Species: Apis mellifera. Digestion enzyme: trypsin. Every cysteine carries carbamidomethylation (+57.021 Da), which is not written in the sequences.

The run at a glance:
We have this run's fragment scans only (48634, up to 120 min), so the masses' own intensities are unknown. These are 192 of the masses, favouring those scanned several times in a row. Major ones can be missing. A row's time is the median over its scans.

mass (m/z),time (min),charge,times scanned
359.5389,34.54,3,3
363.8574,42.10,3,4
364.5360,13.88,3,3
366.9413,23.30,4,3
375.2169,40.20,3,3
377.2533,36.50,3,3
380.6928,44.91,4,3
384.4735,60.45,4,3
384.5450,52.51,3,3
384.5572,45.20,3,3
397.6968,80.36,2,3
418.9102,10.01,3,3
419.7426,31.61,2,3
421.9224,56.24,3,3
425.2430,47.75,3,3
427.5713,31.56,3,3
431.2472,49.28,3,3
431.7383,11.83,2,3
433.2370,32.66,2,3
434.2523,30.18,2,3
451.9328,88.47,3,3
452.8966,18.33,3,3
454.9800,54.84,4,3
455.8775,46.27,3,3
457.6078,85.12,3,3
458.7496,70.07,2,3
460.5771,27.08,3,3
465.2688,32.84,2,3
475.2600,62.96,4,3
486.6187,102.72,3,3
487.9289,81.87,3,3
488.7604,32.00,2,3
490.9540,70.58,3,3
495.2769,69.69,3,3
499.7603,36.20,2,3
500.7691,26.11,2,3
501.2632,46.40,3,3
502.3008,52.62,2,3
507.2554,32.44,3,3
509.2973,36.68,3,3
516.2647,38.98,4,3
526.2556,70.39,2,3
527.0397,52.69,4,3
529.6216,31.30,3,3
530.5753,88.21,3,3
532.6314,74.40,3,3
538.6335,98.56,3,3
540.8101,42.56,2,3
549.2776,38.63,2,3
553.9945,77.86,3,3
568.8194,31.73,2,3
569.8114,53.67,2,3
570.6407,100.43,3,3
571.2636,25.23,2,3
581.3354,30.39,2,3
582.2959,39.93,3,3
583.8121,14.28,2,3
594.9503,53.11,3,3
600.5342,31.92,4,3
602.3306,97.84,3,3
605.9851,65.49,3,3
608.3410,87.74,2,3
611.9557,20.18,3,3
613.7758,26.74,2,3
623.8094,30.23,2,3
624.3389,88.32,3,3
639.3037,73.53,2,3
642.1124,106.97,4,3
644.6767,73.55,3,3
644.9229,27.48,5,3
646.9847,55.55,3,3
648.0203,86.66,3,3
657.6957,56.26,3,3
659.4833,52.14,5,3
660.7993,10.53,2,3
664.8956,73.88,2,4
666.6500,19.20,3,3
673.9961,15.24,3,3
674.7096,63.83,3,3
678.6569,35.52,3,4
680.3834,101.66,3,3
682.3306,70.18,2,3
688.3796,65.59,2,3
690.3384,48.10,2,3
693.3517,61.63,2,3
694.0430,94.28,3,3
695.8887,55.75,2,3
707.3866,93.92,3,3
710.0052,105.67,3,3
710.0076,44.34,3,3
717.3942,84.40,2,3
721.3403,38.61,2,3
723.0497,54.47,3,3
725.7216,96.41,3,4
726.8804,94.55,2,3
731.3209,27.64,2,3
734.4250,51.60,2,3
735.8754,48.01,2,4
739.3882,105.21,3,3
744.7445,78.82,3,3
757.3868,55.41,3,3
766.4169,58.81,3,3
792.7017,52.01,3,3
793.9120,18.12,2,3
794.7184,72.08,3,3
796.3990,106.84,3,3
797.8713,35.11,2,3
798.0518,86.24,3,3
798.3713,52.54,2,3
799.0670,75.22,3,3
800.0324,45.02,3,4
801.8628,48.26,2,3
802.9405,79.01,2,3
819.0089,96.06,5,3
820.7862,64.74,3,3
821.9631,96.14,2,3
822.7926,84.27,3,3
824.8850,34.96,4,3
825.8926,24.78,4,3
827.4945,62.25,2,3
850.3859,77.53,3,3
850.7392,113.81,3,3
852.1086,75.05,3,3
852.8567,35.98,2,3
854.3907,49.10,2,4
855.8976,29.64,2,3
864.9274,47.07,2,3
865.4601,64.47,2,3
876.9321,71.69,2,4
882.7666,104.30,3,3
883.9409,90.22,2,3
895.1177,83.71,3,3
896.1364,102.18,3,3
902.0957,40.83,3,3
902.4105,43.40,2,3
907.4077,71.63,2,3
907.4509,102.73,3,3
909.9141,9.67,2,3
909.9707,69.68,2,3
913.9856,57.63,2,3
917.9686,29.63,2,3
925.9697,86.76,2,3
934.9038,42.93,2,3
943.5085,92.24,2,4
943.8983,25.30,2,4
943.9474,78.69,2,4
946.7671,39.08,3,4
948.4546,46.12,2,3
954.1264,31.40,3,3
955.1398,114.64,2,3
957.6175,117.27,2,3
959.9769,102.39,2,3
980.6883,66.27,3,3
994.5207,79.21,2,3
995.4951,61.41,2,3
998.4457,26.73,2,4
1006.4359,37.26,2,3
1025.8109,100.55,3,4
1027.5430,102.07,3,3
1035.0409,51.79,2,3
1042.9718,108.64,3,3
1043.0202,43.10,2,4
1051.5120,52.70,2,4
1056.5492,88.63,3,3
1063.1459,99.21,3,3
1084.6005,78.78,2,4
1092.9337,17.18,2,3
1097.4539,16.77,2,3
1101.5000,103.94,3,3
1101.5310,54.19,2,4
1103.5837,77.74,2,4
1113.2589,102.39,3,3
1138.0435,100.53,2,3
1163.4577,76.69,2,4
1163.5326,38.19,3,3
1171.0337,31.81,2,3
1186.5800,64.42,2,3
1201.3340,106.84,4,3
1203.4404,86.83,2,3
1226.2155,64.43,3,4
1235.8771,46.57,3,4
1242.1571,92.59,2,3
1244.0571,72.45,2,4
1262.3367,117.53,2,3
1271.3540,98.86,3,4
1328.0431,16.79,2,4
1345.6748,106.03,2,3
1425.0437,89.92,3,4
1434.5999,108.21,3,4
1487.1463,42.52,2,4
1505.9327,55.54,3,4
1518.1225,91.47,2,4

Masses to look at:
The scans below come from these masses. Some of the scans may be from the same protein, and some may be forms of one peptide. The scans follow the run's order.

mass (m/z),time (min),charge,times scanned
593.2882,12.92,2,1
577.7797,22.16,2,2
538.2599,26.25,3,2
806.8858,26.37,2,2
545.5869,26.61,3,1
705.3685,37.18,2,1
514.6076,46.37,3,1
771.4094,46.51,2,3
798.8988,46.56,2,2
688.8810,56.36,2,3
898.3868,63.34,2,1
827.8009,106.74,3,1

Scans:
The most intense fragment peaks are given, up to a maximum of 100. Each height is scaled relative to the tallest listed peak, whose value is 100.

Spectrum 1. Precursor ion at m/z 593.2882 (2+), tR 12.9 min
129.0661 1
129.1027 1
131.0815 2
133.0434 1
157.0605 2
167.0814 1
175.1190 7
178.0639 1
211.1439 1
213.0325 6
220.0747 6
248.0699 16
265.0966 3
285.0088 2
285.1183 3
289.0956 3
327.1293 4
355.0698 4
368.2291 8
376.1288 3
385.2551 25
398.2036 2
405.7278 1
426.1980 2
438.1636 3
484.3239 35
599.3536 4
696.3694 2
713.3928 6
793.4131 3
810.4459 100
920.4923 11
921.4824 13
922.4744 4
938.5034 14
Assignments: 175.1190 y(1)+ +R; 385.2551 y(3)+ +PL; 484.3239 y(4)+ +V; 599.3536 y(5)+ +D; 713.3928 y(6)+ +N; 810.4459 y(7)+ +P; 405.7278 y(7)++; 938.5034 y(8)+ +Q; 248.0699 b(2)+ +SC; 376.1288 b(3)+ +Q; 368.2291 y(3)-NH3+; 696.3694 y(6)-NH3+; 793.4131 y(7)-NH3+; 920.4923 y(8)-H2O+; 921.4824 y(8)-NH3+; 220.0747 a(2)+; 211.1439 internal-PL; 289.0956 internal-CQ; 327.1293 internal-PND; 426.1980 internal-PNDV; 133.0434 C(cam) immonium
Top hit: SCQPNDVPLR (99%)
Protein: LOW QUALITY PROTEIN: nidogen-2 (LOC408797, A0A7M7L2C4)

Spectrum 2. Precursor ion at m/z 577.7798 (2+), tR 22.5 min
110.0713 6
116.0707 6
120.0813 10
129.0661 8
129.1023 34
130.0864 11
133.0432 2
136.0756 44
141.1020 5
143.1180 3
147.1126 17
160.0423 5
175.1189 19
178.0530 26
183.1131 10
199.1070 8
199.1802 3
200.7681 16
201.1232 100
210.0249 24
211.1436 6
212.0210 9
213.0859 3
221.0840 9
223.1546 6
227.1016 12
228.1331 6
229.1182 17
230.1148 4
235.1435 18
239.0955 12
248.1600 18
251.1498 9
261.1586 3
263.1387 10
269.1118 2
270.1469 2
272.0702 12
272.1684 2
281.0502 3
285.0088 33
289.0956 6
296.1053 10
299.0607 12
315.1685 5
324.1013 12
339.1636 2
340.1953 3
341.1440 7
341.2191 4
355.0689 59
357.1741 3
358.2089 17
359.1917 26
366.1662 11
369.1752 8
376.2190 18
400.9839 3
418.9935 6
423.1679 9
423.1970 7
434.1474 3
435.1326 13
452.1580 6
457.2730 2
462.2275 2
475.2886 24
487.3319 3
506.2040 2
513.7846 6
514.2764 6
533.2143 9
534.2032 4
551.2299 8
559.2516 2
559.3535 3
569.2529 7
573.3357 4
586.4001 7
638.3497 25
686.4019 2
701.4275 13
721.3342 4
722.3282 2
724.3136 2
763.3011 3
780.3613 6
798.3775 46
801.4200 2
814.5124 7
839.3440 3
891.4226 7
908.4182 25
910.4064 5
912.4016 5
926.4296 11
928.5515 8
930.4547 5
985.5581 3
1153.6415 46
Assignments: 147.1126 y(1)+ +K; 248.1600 y(2)+ +T; 376.2190 y(3)+ +Q; 475.2886 y(4)+ +V; 638.3497 y(5)+ +Y; 798.3775 y(6)+ +C; 926.4296 y(7)+ +Q; 229.1182 b(2)+ +DL; 357.1741 b(3)+ +Q; 129.1023 y(1)-H2O+; 130.0864 y(1)-NH3+; 358.2089 y(3)-H2O+; 359.1917 y(3)-NH3+; 457.2730 y(4)-H2O+; 780.3613 y(6)-H2O+; 339.1636 b(3)-H2O+; 201.1232 a(2)+; 423.1679 internal-CYV; 452.1580 internal-QCY; 551.2299 internal-QCYV; 133.0432 C(cam) immonium; 136.0756 Y immonium
Top hit: DLQCYVQTK (99%)
Protein: LOW QUALITY PROTEIN: nidogen-2 (LOC408797, A0A7M7L2C4)

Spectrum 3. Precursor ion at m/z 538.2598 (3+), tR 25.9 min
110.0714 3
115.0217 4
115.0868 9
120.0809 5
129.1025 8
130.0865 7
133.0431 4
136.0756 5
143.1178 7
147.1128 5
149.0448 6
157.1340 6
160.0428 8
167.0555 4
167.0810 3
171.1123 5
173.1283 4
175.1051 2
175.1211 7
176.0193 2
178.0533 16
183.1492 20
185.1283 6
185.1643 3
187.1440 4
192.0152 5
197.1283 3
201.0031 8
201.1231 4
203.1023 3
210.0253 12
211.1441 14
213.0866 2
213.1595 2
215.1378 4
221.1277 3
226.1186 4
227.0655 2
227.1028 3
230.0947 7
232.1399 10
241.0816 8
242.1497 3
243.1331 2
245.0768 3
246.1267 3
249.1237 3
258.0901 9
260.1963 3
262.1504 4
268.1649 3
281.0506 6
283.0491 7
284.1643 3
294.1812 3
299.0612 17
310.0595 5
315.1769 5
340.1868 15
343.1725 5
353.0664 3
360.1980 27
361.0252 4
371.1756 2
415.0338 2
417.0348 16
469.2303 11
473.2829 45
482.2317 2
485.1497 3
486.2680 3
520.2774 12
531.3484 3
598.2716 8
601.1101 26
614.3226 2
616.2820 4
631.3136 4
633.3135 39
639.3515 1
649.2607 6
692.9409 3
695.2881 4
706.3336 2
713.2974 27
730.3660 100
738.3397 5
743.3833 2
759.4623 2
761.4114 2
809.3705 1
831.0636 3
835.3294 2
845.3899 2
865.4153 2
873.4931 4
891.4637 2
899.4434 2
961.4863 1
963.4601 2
Assignments: 175.1211 y(1)+ +R; 232.1399 y(2)+ +G; 360.1980 y(3)+ +Q; 473.2829 y(4)+ +I; 633.3135 y(5)+ +C; 730.3660 y(6)+ +P; 845.3899 y(7)+ +D; 171.1123 b(2)+ +VA; 268.1649 b(3)+ +P; 343.1725 y(3)-NH3+; 616.2820 y(5)-NH3+; 143.1178 a(2)+; 340.1868 internal-PLE; 371.1756 internal-PCI; 469.2303 internal-PLEE; 598.2716 internal-PLEEE; 713.2974 internal-PLEEED; 133.0431 C(cam) immonium
Top hit: VAPLEEEDPCIQGR (99%)
Protein: LOW QUALITY PROTEIN: nidogen-2 (LOC408797, A0A7M7L2C4)

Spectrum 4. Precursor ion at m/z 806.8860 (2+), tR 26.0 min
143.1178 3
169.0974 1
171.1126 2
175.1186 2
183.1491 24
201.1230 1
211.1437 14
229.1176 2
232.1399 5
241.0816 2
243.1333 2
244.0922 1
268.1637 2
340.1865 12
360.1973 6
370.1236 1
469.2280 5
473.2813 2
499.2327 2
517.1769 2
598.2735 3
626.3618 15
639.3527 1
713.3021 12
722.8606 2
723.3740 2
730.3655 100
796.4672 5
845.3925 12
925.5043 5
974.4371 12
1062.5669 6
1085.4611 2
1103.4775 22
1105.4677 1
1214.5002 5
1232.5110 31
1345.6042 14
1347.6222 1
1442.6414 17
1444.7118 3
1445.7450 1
The same neutral mass as scan 3, in a different charge state and at about the same time. Shared peaks include scan 3's b(2)+, b(3)+, y(1)+, y(2)+, y(3)+, y(4)+, y(6)+ and y(7)+.
Assignments: 175.1186 y(1)+ +R; 232.1399 y(2)+ +G; 360.1973 y(3)+ +Q; 473.2813 y(4)+ +I; 730.3655 y(6)+ +PC; 845.3925 y(7)+ +D; 974.4371 y(8)+ +E; 1103.4775 y(9)+ +E; 1232.5110 y(10)+ +E; 1345.6042 y(11)+ +L; 171.1126 b(2)+ +VA; 268.1637 b(3)+ +P; 1085.4611 y(9)-H2O+; 1214.5002 y(10)-H2O+; 143.1178 a(2)+; 169.0974 internal-AP; 183.1491 internal-PL-CO; 211.1437 internal-PL; 243.1333 internal-LE; 340.1865 internal-PLE; 469.2280 internal-PLEE; 499.2327 internal-PCIQ; 598.2735 internal-PLEEE; 713.3021 internal-PLEEED
Top hit: VAPLEEEDPCIQGR (99%)
Protein: LOW QUALITY PROTEIN: nidogen-2 (LOC408797, A0A7M7L2C4)

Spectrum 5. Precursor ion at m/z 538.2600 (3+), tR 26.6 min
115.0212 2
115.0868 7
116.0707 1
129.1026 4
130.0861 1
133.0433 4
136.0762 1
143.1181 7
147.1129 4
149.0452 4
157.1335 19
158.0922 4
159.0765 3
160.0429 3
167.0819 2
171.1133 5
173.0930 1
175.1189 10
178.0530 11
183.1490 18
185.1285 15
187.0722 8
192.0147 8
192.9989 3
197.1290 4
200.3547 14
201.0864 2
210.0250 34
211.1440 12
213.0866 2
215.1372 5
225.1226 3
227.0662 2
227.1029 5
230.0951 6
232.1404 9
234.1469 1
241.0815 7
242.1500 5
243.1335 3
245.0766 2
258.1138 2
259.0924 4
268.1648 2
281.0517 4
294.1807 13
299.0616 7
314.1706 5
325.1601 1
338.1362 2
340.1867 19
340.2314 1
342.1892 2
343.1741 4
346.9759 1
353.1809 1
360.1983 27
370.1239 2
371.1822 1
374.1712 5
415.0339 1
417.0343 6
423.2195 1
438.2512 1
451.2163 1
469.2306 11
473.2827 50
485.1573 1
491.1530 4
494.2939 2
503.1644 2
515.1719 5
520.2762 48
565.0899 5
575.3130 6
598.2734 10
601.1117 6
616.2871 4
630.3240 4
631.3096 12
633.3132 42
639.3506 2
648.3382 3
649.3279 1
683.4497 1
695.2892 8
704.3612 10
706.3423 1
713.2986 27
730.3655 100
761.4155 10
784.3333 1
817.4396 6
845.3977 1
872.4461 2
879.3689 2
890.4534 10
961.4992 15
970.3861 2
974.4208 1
Same precursor as scan 3. Recurring here: scan 3's b(3)+, y(1)+, y(2)+, y(3)+, y(4)+, y(5)+, y(6)+ and y(7)+.
Assignments: 175.1189 y(1)+ +R; 232.1404 y(2)+ +G; 360.1983 y(3)+ +Q; 473.2827 y(4)+ +I; 633.3132 y(5)+ +C; 730.3655 y(6)+ +P; 845.3977 y(7)+ +D; 171.1133 b(2)+ +VA; 268.1648 b(3)+ +P; 158.0922 y(1)-NH3+; 342.1892 y(3)-H2O+; 343.1741 y(3)-NH3+; 616.2871 y(5)-NH3+; 143.1181 a(2)+; 340.1867 internal-PLE; 469.2306 internal-PLEE; 503.1644 internal-EEED; 598.2734 internal-PLEEE; 713.2986 internal-PLEEED; 133.0433 C(cam) immonium
Top hit: VAPLEEEDPCIQGR (99%)
Protein: LOW QUALITY PROTEIN: nidogen-2 (LOC408797, A0A7M7L2C4)

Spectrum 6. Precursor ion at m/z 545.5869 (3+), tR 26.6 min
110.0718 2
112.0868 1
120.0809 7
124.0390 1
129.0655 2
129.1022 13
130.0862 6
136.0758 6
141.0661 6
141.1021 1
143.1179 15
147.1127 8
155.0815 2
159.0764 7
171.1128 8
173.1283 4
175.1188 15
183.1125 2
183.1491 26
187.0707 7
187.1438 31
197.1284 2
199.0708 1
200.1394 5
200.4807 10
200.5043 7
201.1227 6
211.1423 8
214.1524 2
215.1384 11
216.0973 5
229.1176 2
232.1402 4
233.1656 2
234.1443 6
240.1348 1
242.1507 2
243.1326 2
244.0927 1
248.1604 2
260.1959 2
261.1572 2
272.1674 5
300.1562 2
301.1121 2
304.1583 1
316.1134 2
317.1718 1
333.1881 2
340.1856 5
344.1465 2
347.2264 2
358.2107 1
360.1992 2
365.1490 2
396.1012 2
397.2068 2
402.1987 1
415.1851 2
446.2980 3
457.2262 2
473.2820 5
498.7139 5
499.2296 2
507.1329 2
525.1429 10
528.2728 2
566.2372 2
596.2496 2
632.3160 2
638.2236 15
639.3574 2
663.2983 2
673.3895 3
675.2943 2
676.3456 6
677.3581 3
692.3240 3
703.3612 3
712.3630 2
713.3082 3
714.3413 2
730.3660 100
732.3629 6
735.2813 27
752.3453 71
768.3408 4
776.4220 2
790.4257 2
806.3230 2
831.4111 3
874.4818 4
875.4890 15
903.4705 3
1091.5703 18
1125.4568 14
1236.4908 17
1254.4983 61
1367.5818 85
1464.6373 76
Compared with scan 5, the neutral mass is about 21.98 Da heavier. The peaks in common include that scan's b(2)+, y(1)+, y(2)+, y(3)+, y(4)+ and y(6)+.
Assignments: 175.1188 y(1)+ +R; 232.1402 y(2)+ +G; 360.1992 y(3)+ +Q; 473.2820 y(4)+ +I; 730.3660 y(6)+ +PC; 498.7139 y(8)++ +E(+21.98)D; 1125.4568 y(9)+ +E; 1254.4983 y(10)+ +E; 1367.5818 y(11)+ +L; 1464.6373 y(12)+ +P; 768.3408 y(13)++ +A; 171.1128 b(2)+ +VA; 1236.4908 y(10)-H2O+; 675.2943 y(11)-H2O++; 143.1179 a(2)+; 183.1491 internal-PL-CO; 211.1423 internal-PL; 215.1384 internal-LE-CO; 242.1507 internal-IQ; 243.1326 internal-LE; 340.1856 internal-PLE; 396.1012 internal-EE(+21.98)D; 499.2296 internal-PCIQ; 525.1429 internal-EEE(+21.98)D; 735.2813 internal-PLEEE(+21.98)D; 112.0868 R-NH3 immonium
Top hit: VAPLEEEDPCIQGR + a sodium ion in place of a proton (+21.982 Da) (site open) (90%)
Protein: LOW QUALITY PROTEIN: nidogen-2 (LOC408797, A0A7M7L2C4)

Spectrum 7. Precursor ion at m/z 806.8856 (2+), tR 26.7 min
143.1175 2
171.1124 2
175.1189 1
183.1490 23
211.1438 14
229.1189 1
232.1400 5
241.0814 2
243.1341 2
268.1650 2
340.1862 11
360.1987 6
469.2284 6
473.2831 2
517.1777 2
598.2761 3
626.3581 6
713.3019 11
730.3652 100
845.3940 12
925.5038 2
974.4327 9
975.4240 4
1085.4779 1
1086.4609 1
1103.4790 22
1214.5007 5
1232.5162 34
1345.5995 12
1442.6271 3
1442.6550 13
Same precursor as scan 4. The peaks in common include scan 4's y(3)+, y(4)+, y(6)+, y(7)+, y(8)+, y(9)+, y(10)+ and y(11)+.
Assignments: 175.1189 y(1)+ +R; 232.1400 y(2)+ +G; 360.1987 y(3)+ +Q; 473.2831 y(4)+ +I; 730.3652 y(6)+ +PC; 845.3940 y(7)+ +D; 974.4327 y(8)+ +E; 1103.4790 y(9)+ +E; 1232.5162 y(10)+ +E; 1345.5995 y(11)+ +L; 1442.6550 y(12)+ +P; 171.1124 b(2)+ +VA; 268.1650 b(3)+ +P; 1085.4779 y(9)-H2O+; 1086.4609 y(9)-NH3+; 1214.5007 y(10)-H2O+; 143.1175 a(2)+; 183.1490 internal-PL-CO; 211.1438 internal-PL; 243.1341 internal-LE; 340.1862 internal-PLE; 469.2284 internal-PLEE; 713.3019 internal-PLEEED
Top hit: VAPLEEEDPCIQGR (99%)
Protein: LOW QUALITY PROTEIN: nidogen-2 (LOC408797, A0A7M7L2C4)

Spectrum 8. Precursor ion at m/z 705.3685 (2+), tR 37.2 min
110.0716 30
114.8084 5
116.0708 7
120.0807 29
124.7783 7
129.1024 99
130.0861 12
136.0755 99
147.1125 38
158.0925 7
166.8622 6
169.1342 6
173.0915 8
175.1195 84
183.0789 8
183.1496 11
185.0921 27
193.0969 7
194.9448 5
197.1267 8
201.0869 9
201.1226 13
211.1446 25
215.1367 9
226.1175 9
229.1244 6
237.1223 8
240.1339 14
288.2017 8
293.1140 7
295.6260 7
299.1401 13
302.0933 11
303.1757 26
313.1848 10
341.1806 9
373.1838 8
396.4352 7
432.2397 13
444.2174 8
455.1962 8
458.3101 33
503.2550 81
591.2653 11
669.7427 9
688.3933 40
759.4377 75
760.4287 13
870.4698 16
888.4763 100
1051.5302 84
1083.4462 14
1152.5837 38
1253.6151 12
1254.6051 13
Assignments: 175.1195 y(1)+ +R; 288.2017 y(2)+ +I; 458.3101 y(4)+ +GI; 688.3933 y(6)+ +TE; 759.4377 y(7)+ +A; 888.4763 y(8)+ +E; 1051.5302 y(9)+ +Y; 1152.5837 y(10)+ +T; 1253.6151 y(11)+ +T; 158.0925 y(1)-NH3+; 870.4698 y(8)-H2O+; 240.1339 b(3)-H2O+; 341.1806 b(4)-H2O+; 129.1024 a(2)+; 173.0915 internal-AT; 201.0869 internal-EA; 201.1226 internal-VT; 293.1140 internal-YE; 136.0755 Y immonium
Top hit: GVTTYEATEGIIR (99%)
Protein: LOW QUALITY PROTEIN: nidogen-2 (LOC408797, A0A7M7L2C4)

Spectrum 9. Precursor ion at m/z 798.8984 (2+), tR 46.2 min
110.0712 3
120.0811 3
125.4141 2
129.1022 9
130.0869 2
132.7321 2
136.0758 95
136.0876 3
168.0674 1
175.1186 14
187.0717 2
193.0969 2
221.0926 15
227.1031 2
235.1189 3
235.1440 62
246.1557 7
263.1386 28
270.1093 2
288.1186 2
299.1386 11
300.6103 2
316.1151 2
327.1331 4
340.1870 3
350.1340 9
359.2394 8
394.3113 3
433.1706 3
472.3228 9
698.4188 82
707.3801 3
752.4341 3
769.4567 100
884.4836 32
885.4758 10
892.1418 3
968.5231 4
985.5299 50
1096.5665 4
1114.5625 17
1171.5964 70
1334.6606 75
Assignments: 175.1186 y(1)+ +R; 246.1557 y(2)+ +A; 359.2394 y(3)+ +L; 472.3228 y(4)+ +I; 698.4188 y(6)+ +PE; 769.4567 y(7)+ +A; 884.4836 y(8)+ +D; 985.5299 y(9)+ +T; 1114.5625 y(10)+ +E; 1171.5964 y(11)+ +G; 1334.6606 y(12)+ +Y; 263.1386 b(2)+ +VY; 752.4341 y(7)-NH3+; 1096.5665 y(10)-H2O+; 235.1440 a(2)+; 187.0717 internal-GE; 193.0969 internal-YG-CO; 221.0926 internal-YG; 227.1031 internal-PE; 270.1093 internal-GET-H2O; 288.1186 internal-GET; 299.1386 internal-YY-CO; 327.1331 internal-YY; 340.1870 internal-PEI; 350.1340 internal-YGE; 136.0758 Y immonium
Top hit: VYYGETDAPEILAR (99%)
Protein: LOW QUALITY PROTEIN: nidogen-2 (LOC408797, A0A7M7L2C4)

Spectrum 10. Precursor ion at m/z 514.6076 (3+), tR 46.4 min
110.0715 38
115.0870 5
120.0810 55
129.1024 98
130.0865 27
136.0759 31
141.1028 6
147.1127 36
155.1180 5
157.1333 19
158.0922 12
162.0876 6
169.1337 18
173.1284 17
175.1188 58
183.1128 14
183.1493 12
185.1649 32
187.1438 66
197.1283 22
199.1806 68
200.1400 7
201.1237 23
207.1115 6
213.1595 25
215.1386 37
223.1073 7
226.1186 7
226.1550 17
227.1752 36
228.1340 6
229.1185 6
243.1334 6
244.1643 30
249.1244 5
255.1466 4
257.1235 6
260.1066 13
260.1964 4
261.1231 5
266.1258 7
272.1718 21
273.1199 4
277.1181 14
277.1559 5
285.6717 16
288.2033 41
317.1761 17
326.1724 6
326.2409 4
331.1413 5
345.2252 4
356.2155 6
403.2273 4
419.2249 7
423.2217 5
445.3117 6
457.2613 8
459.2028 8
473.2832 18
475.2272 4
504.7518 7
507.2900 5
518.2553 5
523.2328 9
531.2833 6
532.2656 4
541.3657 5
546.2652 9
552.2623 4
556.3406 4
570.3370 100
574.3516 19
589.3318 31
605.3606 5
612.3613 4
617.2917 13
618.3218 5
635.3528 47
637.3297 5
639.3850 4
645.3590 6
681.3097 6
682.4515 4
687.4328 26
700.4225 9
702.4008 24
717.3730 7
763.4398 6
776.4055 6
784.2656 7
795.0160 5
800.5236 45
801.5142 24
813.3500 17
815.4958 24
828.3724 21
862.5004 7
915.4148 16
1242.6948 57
Assignments: 175.1188 y(1)+ +R; 345.2252 y(3)+ +LG; 473.2832 y(4)+ +Q; 570.3370 y(5)+ +P; 285.6717 y(5)++; 260.1066 b(2)+ +MQ; 331.1413 b(3)+ +A; 459.2028 b(4)+ +Q; 158.0922 y(1)-NH3+; 277.1559 y(5)-NH3++
Top hit: MQAQIEGTLPQLGR (90%)
Protein: LOW QUALITY PROTEIN: nidogen-2 (LOC408797, A0A7M7L2C4)
Probably co-isolated: LSFEEFEK, 2+, precursor 514.75. Ions: 147.1127 y(1)+; 201.1237 b(2)+; 423.2217 y(3)+; 681.3097 y(5)+; 828.3724 y(6)+; 915.4148 y(7)+

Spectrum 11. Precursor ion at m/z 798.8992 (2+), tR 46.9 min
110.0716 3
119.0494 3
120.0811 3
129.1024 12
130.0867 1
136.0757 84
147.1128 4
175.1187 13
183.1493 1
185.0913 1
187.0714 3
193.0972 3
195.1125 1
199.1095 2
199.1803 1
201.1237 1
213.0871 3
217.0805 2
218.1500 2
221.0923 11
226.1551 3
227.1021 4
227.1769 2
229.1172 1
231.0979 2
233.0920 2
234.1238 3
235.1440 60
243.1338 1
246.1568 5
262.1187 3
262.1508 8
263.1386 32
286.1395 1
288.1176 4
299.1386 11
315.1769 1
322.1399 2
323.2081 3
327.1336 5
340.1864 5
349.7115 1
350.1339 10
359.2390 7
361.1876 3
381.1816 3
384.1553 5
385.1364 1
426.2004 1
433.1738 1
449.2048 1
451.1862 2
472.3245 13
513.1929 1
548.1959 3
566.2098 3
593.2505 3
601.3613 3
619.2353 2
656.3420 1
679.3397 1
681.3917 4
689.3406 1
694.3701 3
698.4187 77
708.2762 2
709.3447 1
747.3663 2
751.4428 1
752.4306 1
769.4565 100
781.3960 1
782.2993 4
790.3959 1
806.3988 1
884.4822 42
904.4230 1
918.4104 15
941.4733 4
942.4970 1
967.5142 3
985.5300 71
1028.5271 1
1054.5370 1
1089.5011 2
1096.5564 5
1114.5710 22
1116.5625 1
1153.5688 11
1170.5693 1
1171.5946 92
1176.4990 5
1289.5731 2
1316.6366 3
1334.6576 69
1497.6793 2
The same precursor as scan 9. Recurring here: that scan's y(4)+, y(6)+, y(7)+, y(8)+, y(9)+, y(10)+, y(11)+ and y(12)+.
Assignments: 175.1187 y(1)+ +R; 246.1568 y(2)+ +A; 359.2390 y(3)+ +L; 472.3245 y(4)+ +I; 601.3613 y(5)+ +E; 698.4187 y(6)+ +P; 769.4565 y(7)+ +A; 884.4822 y(8)+ +D; 985.5300 y(9)+ +T; 1114.5710 y(10)+ +E; 1171.5946 y(11)+ +G; 1334.6576 y(12)+ +Y; 263.1386 b(2)+ +VY; 426.2004 b(3)+ +Y; 681.3917 y(6)-NH3+; 751.4428 y(7)-H2O+; 752.4306 y(7)-NH3+; 967.5142 y(9)-H2O+; 1096.5564 y(10)-H2O+; 1316.6366 y(12)-H2O+; 235.1440 a(2)+; 187.0714 internal-GE; 193.0972 internal-YG-CO; 199.1095 internal-PE-CO; 199.1803 internal-IL-CO; 213.0871 internal-ET-H2O; 217.0805 internal-TD; 221.0923 internal-YG; 227.1021 internal-PE; 227.1769 internal-IL; 231.0979 internal-ET; 243.1338 internal-EI; 288.1176 internal-GET; 299.1386 internal-YY-CO; 327.1336 internal-YY; 340.1864 internal-PEI; 350.1339 internal-YGE; 384.1553 internal-YYG; 136.0757 Y immonium
Top hit: VYYGETDAPEILAR (99%)
Protein: LOW QUALITY PROTEIN: nidogen-2 (LOC408797, A0A7M7L2C4)

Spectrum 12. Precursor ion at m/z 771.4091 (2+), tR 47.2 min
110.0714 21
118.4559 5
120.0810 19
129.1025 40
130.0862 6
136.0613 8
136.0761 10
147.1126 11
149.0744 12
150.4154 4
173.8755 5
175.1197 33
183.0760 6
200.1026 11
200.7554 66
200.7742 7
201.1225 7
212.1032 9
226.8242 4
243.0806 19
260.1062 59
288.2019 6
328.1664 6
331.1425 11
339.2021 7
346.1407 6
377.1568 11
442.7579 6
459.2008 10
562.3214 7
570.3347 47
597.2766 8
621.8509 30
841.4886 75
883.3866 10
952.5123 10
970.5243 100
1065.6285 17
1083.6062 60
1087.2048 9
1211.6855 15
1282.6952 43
Same neutral mass as scan 10, at another charge. Recurring here: scan 10's b(2)+, b(3)+, b(4)+, y(1)+ and y(5)+.
Assignments: 175.1197 y(1)+ +R; 570.3347 y(5)+; 841.4886 y(8)+ +GTL; 970.5243 y(9)+ +E; 1083.6062 y(10)+ +I; 1211.6855 y(11)+ +Q; 1282.6952 y(12)+ +A; 260.1062 b(2)+ +MQ; 331.1425 b(3)+ +A; 459.2008 b(4)+ +Q; 952.5123 y(9)-H2O+; 243.0806 b(2)-NH3+; 200.1026 internal-QA; 339.2021 internal-LPQ
Top hit: MQAQIEGTLPQLGR (99%)
Protein: LOW QUALITY PROTEIN: nidogen-2 (LOC408797, A0A7M7L2C4)

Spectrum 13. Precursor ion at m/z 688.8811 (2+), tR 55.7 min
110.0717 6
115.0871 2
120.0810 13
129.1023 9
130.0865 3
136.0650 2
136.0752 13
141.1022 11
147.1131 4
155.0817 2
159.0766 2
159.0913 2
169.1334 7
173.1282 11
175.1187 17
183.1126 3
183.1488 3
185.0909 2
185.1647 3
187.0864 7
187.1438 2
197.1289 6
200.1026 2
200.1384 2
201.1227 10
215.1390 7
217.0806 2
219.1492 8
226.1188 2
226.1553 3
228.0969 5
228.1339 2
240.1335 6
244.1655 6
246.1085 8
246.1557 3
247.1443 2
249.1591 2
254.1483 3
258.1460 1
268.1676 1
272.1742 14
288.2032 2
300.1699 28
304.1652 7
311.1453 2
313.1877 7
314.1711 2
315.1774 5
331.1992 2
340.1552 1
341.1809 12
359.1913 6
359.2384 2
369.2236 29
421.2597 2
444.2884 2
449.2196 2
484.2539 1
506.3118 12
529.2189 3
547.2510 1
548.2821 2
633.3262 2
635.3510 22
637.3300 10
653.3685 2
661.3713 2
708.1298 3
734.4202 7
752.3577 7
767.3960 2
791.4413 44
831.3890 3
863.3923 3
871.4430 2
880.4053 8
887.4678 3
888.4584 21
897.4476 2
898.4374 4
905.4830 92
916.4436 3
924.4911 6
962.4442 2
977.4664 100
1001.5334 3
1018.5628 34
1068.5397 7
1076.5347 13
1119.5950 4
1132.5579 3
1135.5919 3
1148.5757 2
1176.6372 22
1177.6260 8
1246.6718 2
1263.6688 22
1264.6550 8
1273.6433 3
Assignments: 175.1187 y(1)+ +R; 246.1557 y(2)+ +A; 359.2384 y(3)+ +L; 506.3118 y(4)+ +F; 635.3510 y(5)+ +E; 734.4202 y(6)+ +V; 791.4413 y(7)+ +G; 905.4830 y(8)+ +N; 1018.5628 y(9)+ +I; 1176.6372 y(11)+ +GT; 1263.6688 y(12)+ +S; 201.1227 b(2)+ +IS; 258.1460 b(3)+ +G; 359.1913 b(4)+ +T; 871.4430 b(9)+; 887.4678 y(8)-H2O+; 888.4584 y(8)-NH3+; 1001.5334 y(9)-NH3+; 183.1126 b(2)-H2O+; 240.1335 b(3)-H2O+; 341.1809 b(4)-H2O+; 173.1282 a(2)+; 331.1992 a(4)+; 159.0766 internal-GT; 187.1438 internal-TI-CO; 197.1289 internal-TI-H2O; 200.1384 internal-IN-CO; 215.1390 internal-TI; 228.0969 internal-SGT-H2O; 228.1339 internal-IN; 246.1085 internal-SGT; 120.0810 F immonium
Top hit: ISGTINGVEFLAR (99%)
Protein: LOW QUALITY PROTEIN: nidogen-2 (LOC408797, A0A7M7L2C4)
Probably co-isolated: FVGLMSM(+15.99)IDPPR, 2+, precursor 689.85. Ions: 247.1443 b(2)+; 304.1652 b(3)+; 369.2236 y(3)+; 484.2539 y(4)+; 962.4442 y(8)+

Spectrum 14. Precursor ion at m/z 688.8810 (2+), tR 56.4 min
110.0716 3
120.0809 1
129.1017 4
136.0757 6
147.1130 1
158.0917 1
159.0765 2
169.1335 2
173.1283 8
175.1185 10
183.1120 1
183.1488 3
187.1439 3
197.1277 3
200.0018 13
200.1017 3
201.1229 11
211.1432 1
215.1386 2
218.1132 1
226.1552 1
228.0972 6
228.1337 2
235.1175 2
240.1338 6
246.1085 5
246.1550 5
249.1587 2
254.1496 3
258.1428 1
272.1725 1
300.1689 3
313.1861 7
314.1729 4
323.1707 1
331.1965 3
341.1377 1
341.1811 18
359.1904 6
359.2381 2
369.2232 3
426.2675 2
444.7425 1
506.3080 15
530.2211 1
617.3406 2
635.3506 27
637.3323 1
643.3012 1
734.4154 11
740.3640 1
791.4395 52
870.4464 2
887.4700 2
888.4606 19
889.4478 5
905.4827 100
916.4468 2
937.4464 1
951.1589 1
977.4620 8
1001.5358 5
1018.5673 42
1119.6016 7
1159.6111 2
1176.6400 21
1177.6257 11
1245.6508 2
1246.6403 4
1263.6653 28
Same precursor as scan 13. Recurring here: scan 13's y(4)+, y(5)+, y(6)+, y(7)+, y(8)+, y(9)+, y(11)+ and y(12)+.
Assignments: 175.1185 y(1)+ +R; 246.1550 y(2)+ +A; 359.2381 y(3)+ +L; 506.3080 y(4)+ +F; 635.3506 y(5)+ +E; 734.4154 y(6)+ +V; 791.4395 y(7)+ +G; 905.4827 y(8)+ +N; 1018.5673 y(9)+ +I; 1119.6016 y(10)+ +T; 1176.6400 y(11)+ +G; 1263.6653 y(12)+ +S; 201.1229 b(2)+ +IS; 258.1428 b(3)+ +G; 359.1904 b(4)+ +T; 158.0917 y(1)-NH3+; 617.3406 y(5)-H2O+; 887.4700 y(8)-H2O+; 888.4606 y(8)-NH3+; 1001.5358 y(9)-NH3+; 1159.6111 y(11)-NH3+; 1245.6508 y(12)-H2O+; 1246.6403 y(12)-NH3+; 183.1120 b(2)-H2O+; 240.1338 b(3)-H2O+; 341.1811 b(4)-H2O+; 173.1283 a(2)+; 331.1965 a(4)+; 159.0765 internal-GT; 187.1439 internal-TI-CO; 197.1277 internal-TI-H2O; 215.1386 internal-TI; 228.0972 internal-SGT-H2O; 228.1337 internal-IN; 246.1085 internal-SGT; 120.0809 F immonium
Top hit: ISGTINGVEFLAR (99%)
Protein: LOW QUALITY PROTEIN: nidogen-2 (LOC408797, A0A7M7L2C4)

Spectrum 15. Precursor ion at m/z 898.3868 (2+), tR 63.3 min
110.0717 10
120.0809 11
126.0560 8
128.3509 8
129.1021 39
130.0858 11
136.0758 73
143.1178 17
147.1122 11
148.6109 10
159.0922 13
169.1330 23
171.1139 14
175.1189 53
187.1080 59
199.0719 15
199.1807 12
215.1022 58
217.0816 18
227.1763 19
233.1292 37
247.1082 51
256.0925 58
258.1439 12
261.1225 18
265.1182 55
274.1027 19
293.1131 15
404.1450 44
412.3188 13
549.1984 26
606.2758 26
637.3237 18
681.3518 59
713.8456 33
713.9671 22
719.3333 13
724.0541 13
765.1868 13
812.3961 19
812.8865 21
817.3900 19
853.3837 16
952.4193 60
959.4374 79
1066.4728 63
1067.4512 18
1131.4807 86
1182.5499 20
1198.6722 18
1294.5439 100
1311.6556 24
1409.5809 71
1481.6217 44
Assignments: 175.1189 y(1)+ +R; 681.3518 y(5)+; 959.4374 y(7)+ +YD; 1131.4807 y(9)+ +GD; 1294.5439 y(10)+ +Y; 1409.5809 y(11)+ +D; 217.0816 b(2)+ +DT; 274.1027 b(3)+ +G; 199.0719 b(2)-H2O+; 256.0925 b(3)-H2O+; 136.0758 Y immonium
Top hit: DTGLDYGDYDELYTR (99%)
Protein: LOW QUALITY PROTEIN: nidogen-2 (LOC408797, A0A7M7L2C4)

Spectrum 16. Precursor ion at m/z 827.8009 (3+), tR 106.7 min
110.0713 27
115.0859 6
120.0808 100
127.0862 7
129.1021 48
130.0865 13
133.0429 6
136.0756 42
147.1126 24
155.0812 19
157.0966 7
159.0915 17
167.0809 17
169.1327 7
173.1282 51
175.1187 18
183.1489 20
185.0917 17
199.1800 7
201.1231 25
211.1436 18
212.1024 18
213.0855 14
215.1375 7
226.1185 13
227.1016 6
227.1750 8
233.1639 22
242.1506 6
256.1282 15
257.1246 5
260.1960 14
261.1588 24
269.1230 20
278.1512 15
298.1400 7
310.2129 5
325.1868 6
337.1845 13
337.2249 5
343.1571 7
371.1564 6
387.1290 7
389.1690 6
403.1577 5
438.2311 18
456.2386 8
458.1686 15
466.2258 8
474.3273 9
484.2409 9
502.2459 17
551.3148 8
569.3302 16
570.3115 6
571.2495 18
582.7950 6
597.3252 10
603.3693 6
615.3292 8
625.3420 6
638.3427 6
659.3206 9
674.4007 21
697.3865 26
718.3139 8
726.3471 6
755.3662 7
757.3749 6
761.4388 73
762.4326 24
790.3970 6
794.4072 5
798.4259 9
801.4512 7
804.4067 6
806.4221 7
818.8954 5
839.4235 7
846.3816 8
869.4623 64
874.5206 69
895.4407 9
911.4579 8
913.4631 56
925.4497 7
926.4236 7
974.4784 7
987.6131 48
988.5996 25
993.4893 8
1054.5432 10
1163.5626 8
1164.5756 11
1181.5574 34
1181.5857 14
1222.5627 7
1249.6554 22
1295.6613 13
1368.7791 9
Assignments: 147.1126 y(1)+ +K; 260.1960 y(2)+ +L; 474.3273 y(4)+ +TI; 603.3693 y(5)+ +E; 674.4007 y(6)+ +A; 761.4388 y(7)+ +S; 874.5206 y(8)+ +L; 987.6131 y(9)+ +L; 201.1231 b(2)+ +SI; 129.1021 y(1)-H2O+; 130.0865 y(1)-NH3+; 337.1845 b(4)-H2O+; 438.2311 b(5)-H2O+; 638.3427 b(7)-H2O+; 173.1282 a(2)+; 256.1282 internal-PGT; 269.1230 internal-PNG; 343.1571 internal-PGTS; 569.3302 internal-PGTSIL
Top hit: SIPGTSILQTDPNGLLLSAETILK (85%)
Protein: LOW QUALITY PROTEIN: nidogen-2 (LOC408797, A0A7M7L2C4)

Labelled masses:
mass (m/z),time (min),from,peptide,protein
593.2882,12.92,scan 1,SCQPNDVPLR,LOW QUALITY PROTEIN: nidogen-2 (A0A7M7L2C4)
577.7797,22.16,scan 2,DLQCYVQTK,LOW QUALITY PROTEIN: nidogen-2 (A0A7M7L2C4)
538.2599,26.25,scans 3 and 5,VAPLEEEDPCIQGR,LOW QUALITY PROTEIN: nidogen-2 (A0A7M7L2C4)
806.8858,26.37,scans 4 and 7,VAPLEEEDPCIQGR,LOW QUALITY PROTEIN: nidogen-2 (A0A7M7L2C4)
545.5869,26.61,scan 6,"VAPLEEEDPCIQGR plus a sodium ion in place of a proton (+21.982 Da), site not determined",LOW QUALITY PROTEIN: nidogen-2 (A0A7M7L2C4)
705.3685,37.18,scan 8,GVTTYEATEGIIR,LOW QUALITY PROTEIN: nidogen-2 (A0A7M7L2C4)
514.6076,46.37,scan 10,MQAQIEGTLPQLGR,LOW QUALITY PROTEIN: nidogen-2 (A0A7M7L2C4)
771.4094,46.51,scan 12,MQAQIEGTLPQLGR,LOW QUALITY PROTEIN: nidogen-2 (A0A7M7L2C4)
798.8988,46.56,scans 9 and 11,VYYGETDAPEILAR,LOW QUALITY PROTEIN: nidogen-2 (A0A7M7L2C4)
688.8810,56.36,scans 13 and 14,ISGTINGVEFLAR,LOW QUALITY PROTEIN: nidogen-2 (A0A7M7L2C4)
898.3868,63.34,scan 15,DTGLDYGDYDELYTR,LOW QUALITY PROTEIN: nidogen-2 (A0A7M7L2C4)
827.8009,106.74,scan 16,SIPGTSILQTDPNGLLLSAETILK,LOW QUALITY PROTEIN: nidogen-2 (A0A7M7L2C4)

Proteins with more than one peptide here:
- Scans 1, 2, 3, 4, 5, 6, 7, 8, 9, 10, 11, 12, 13, 14, 15 and 16: 9 peptides of LOW QUALITY PROTEIN: nidogen-2 (LOC408797, A0A7M7L2C4). These scans cover residues 127-150, 207-220, 401-410, 415-436, 519-547, 604-616 and 623-636 of its 1454 residues.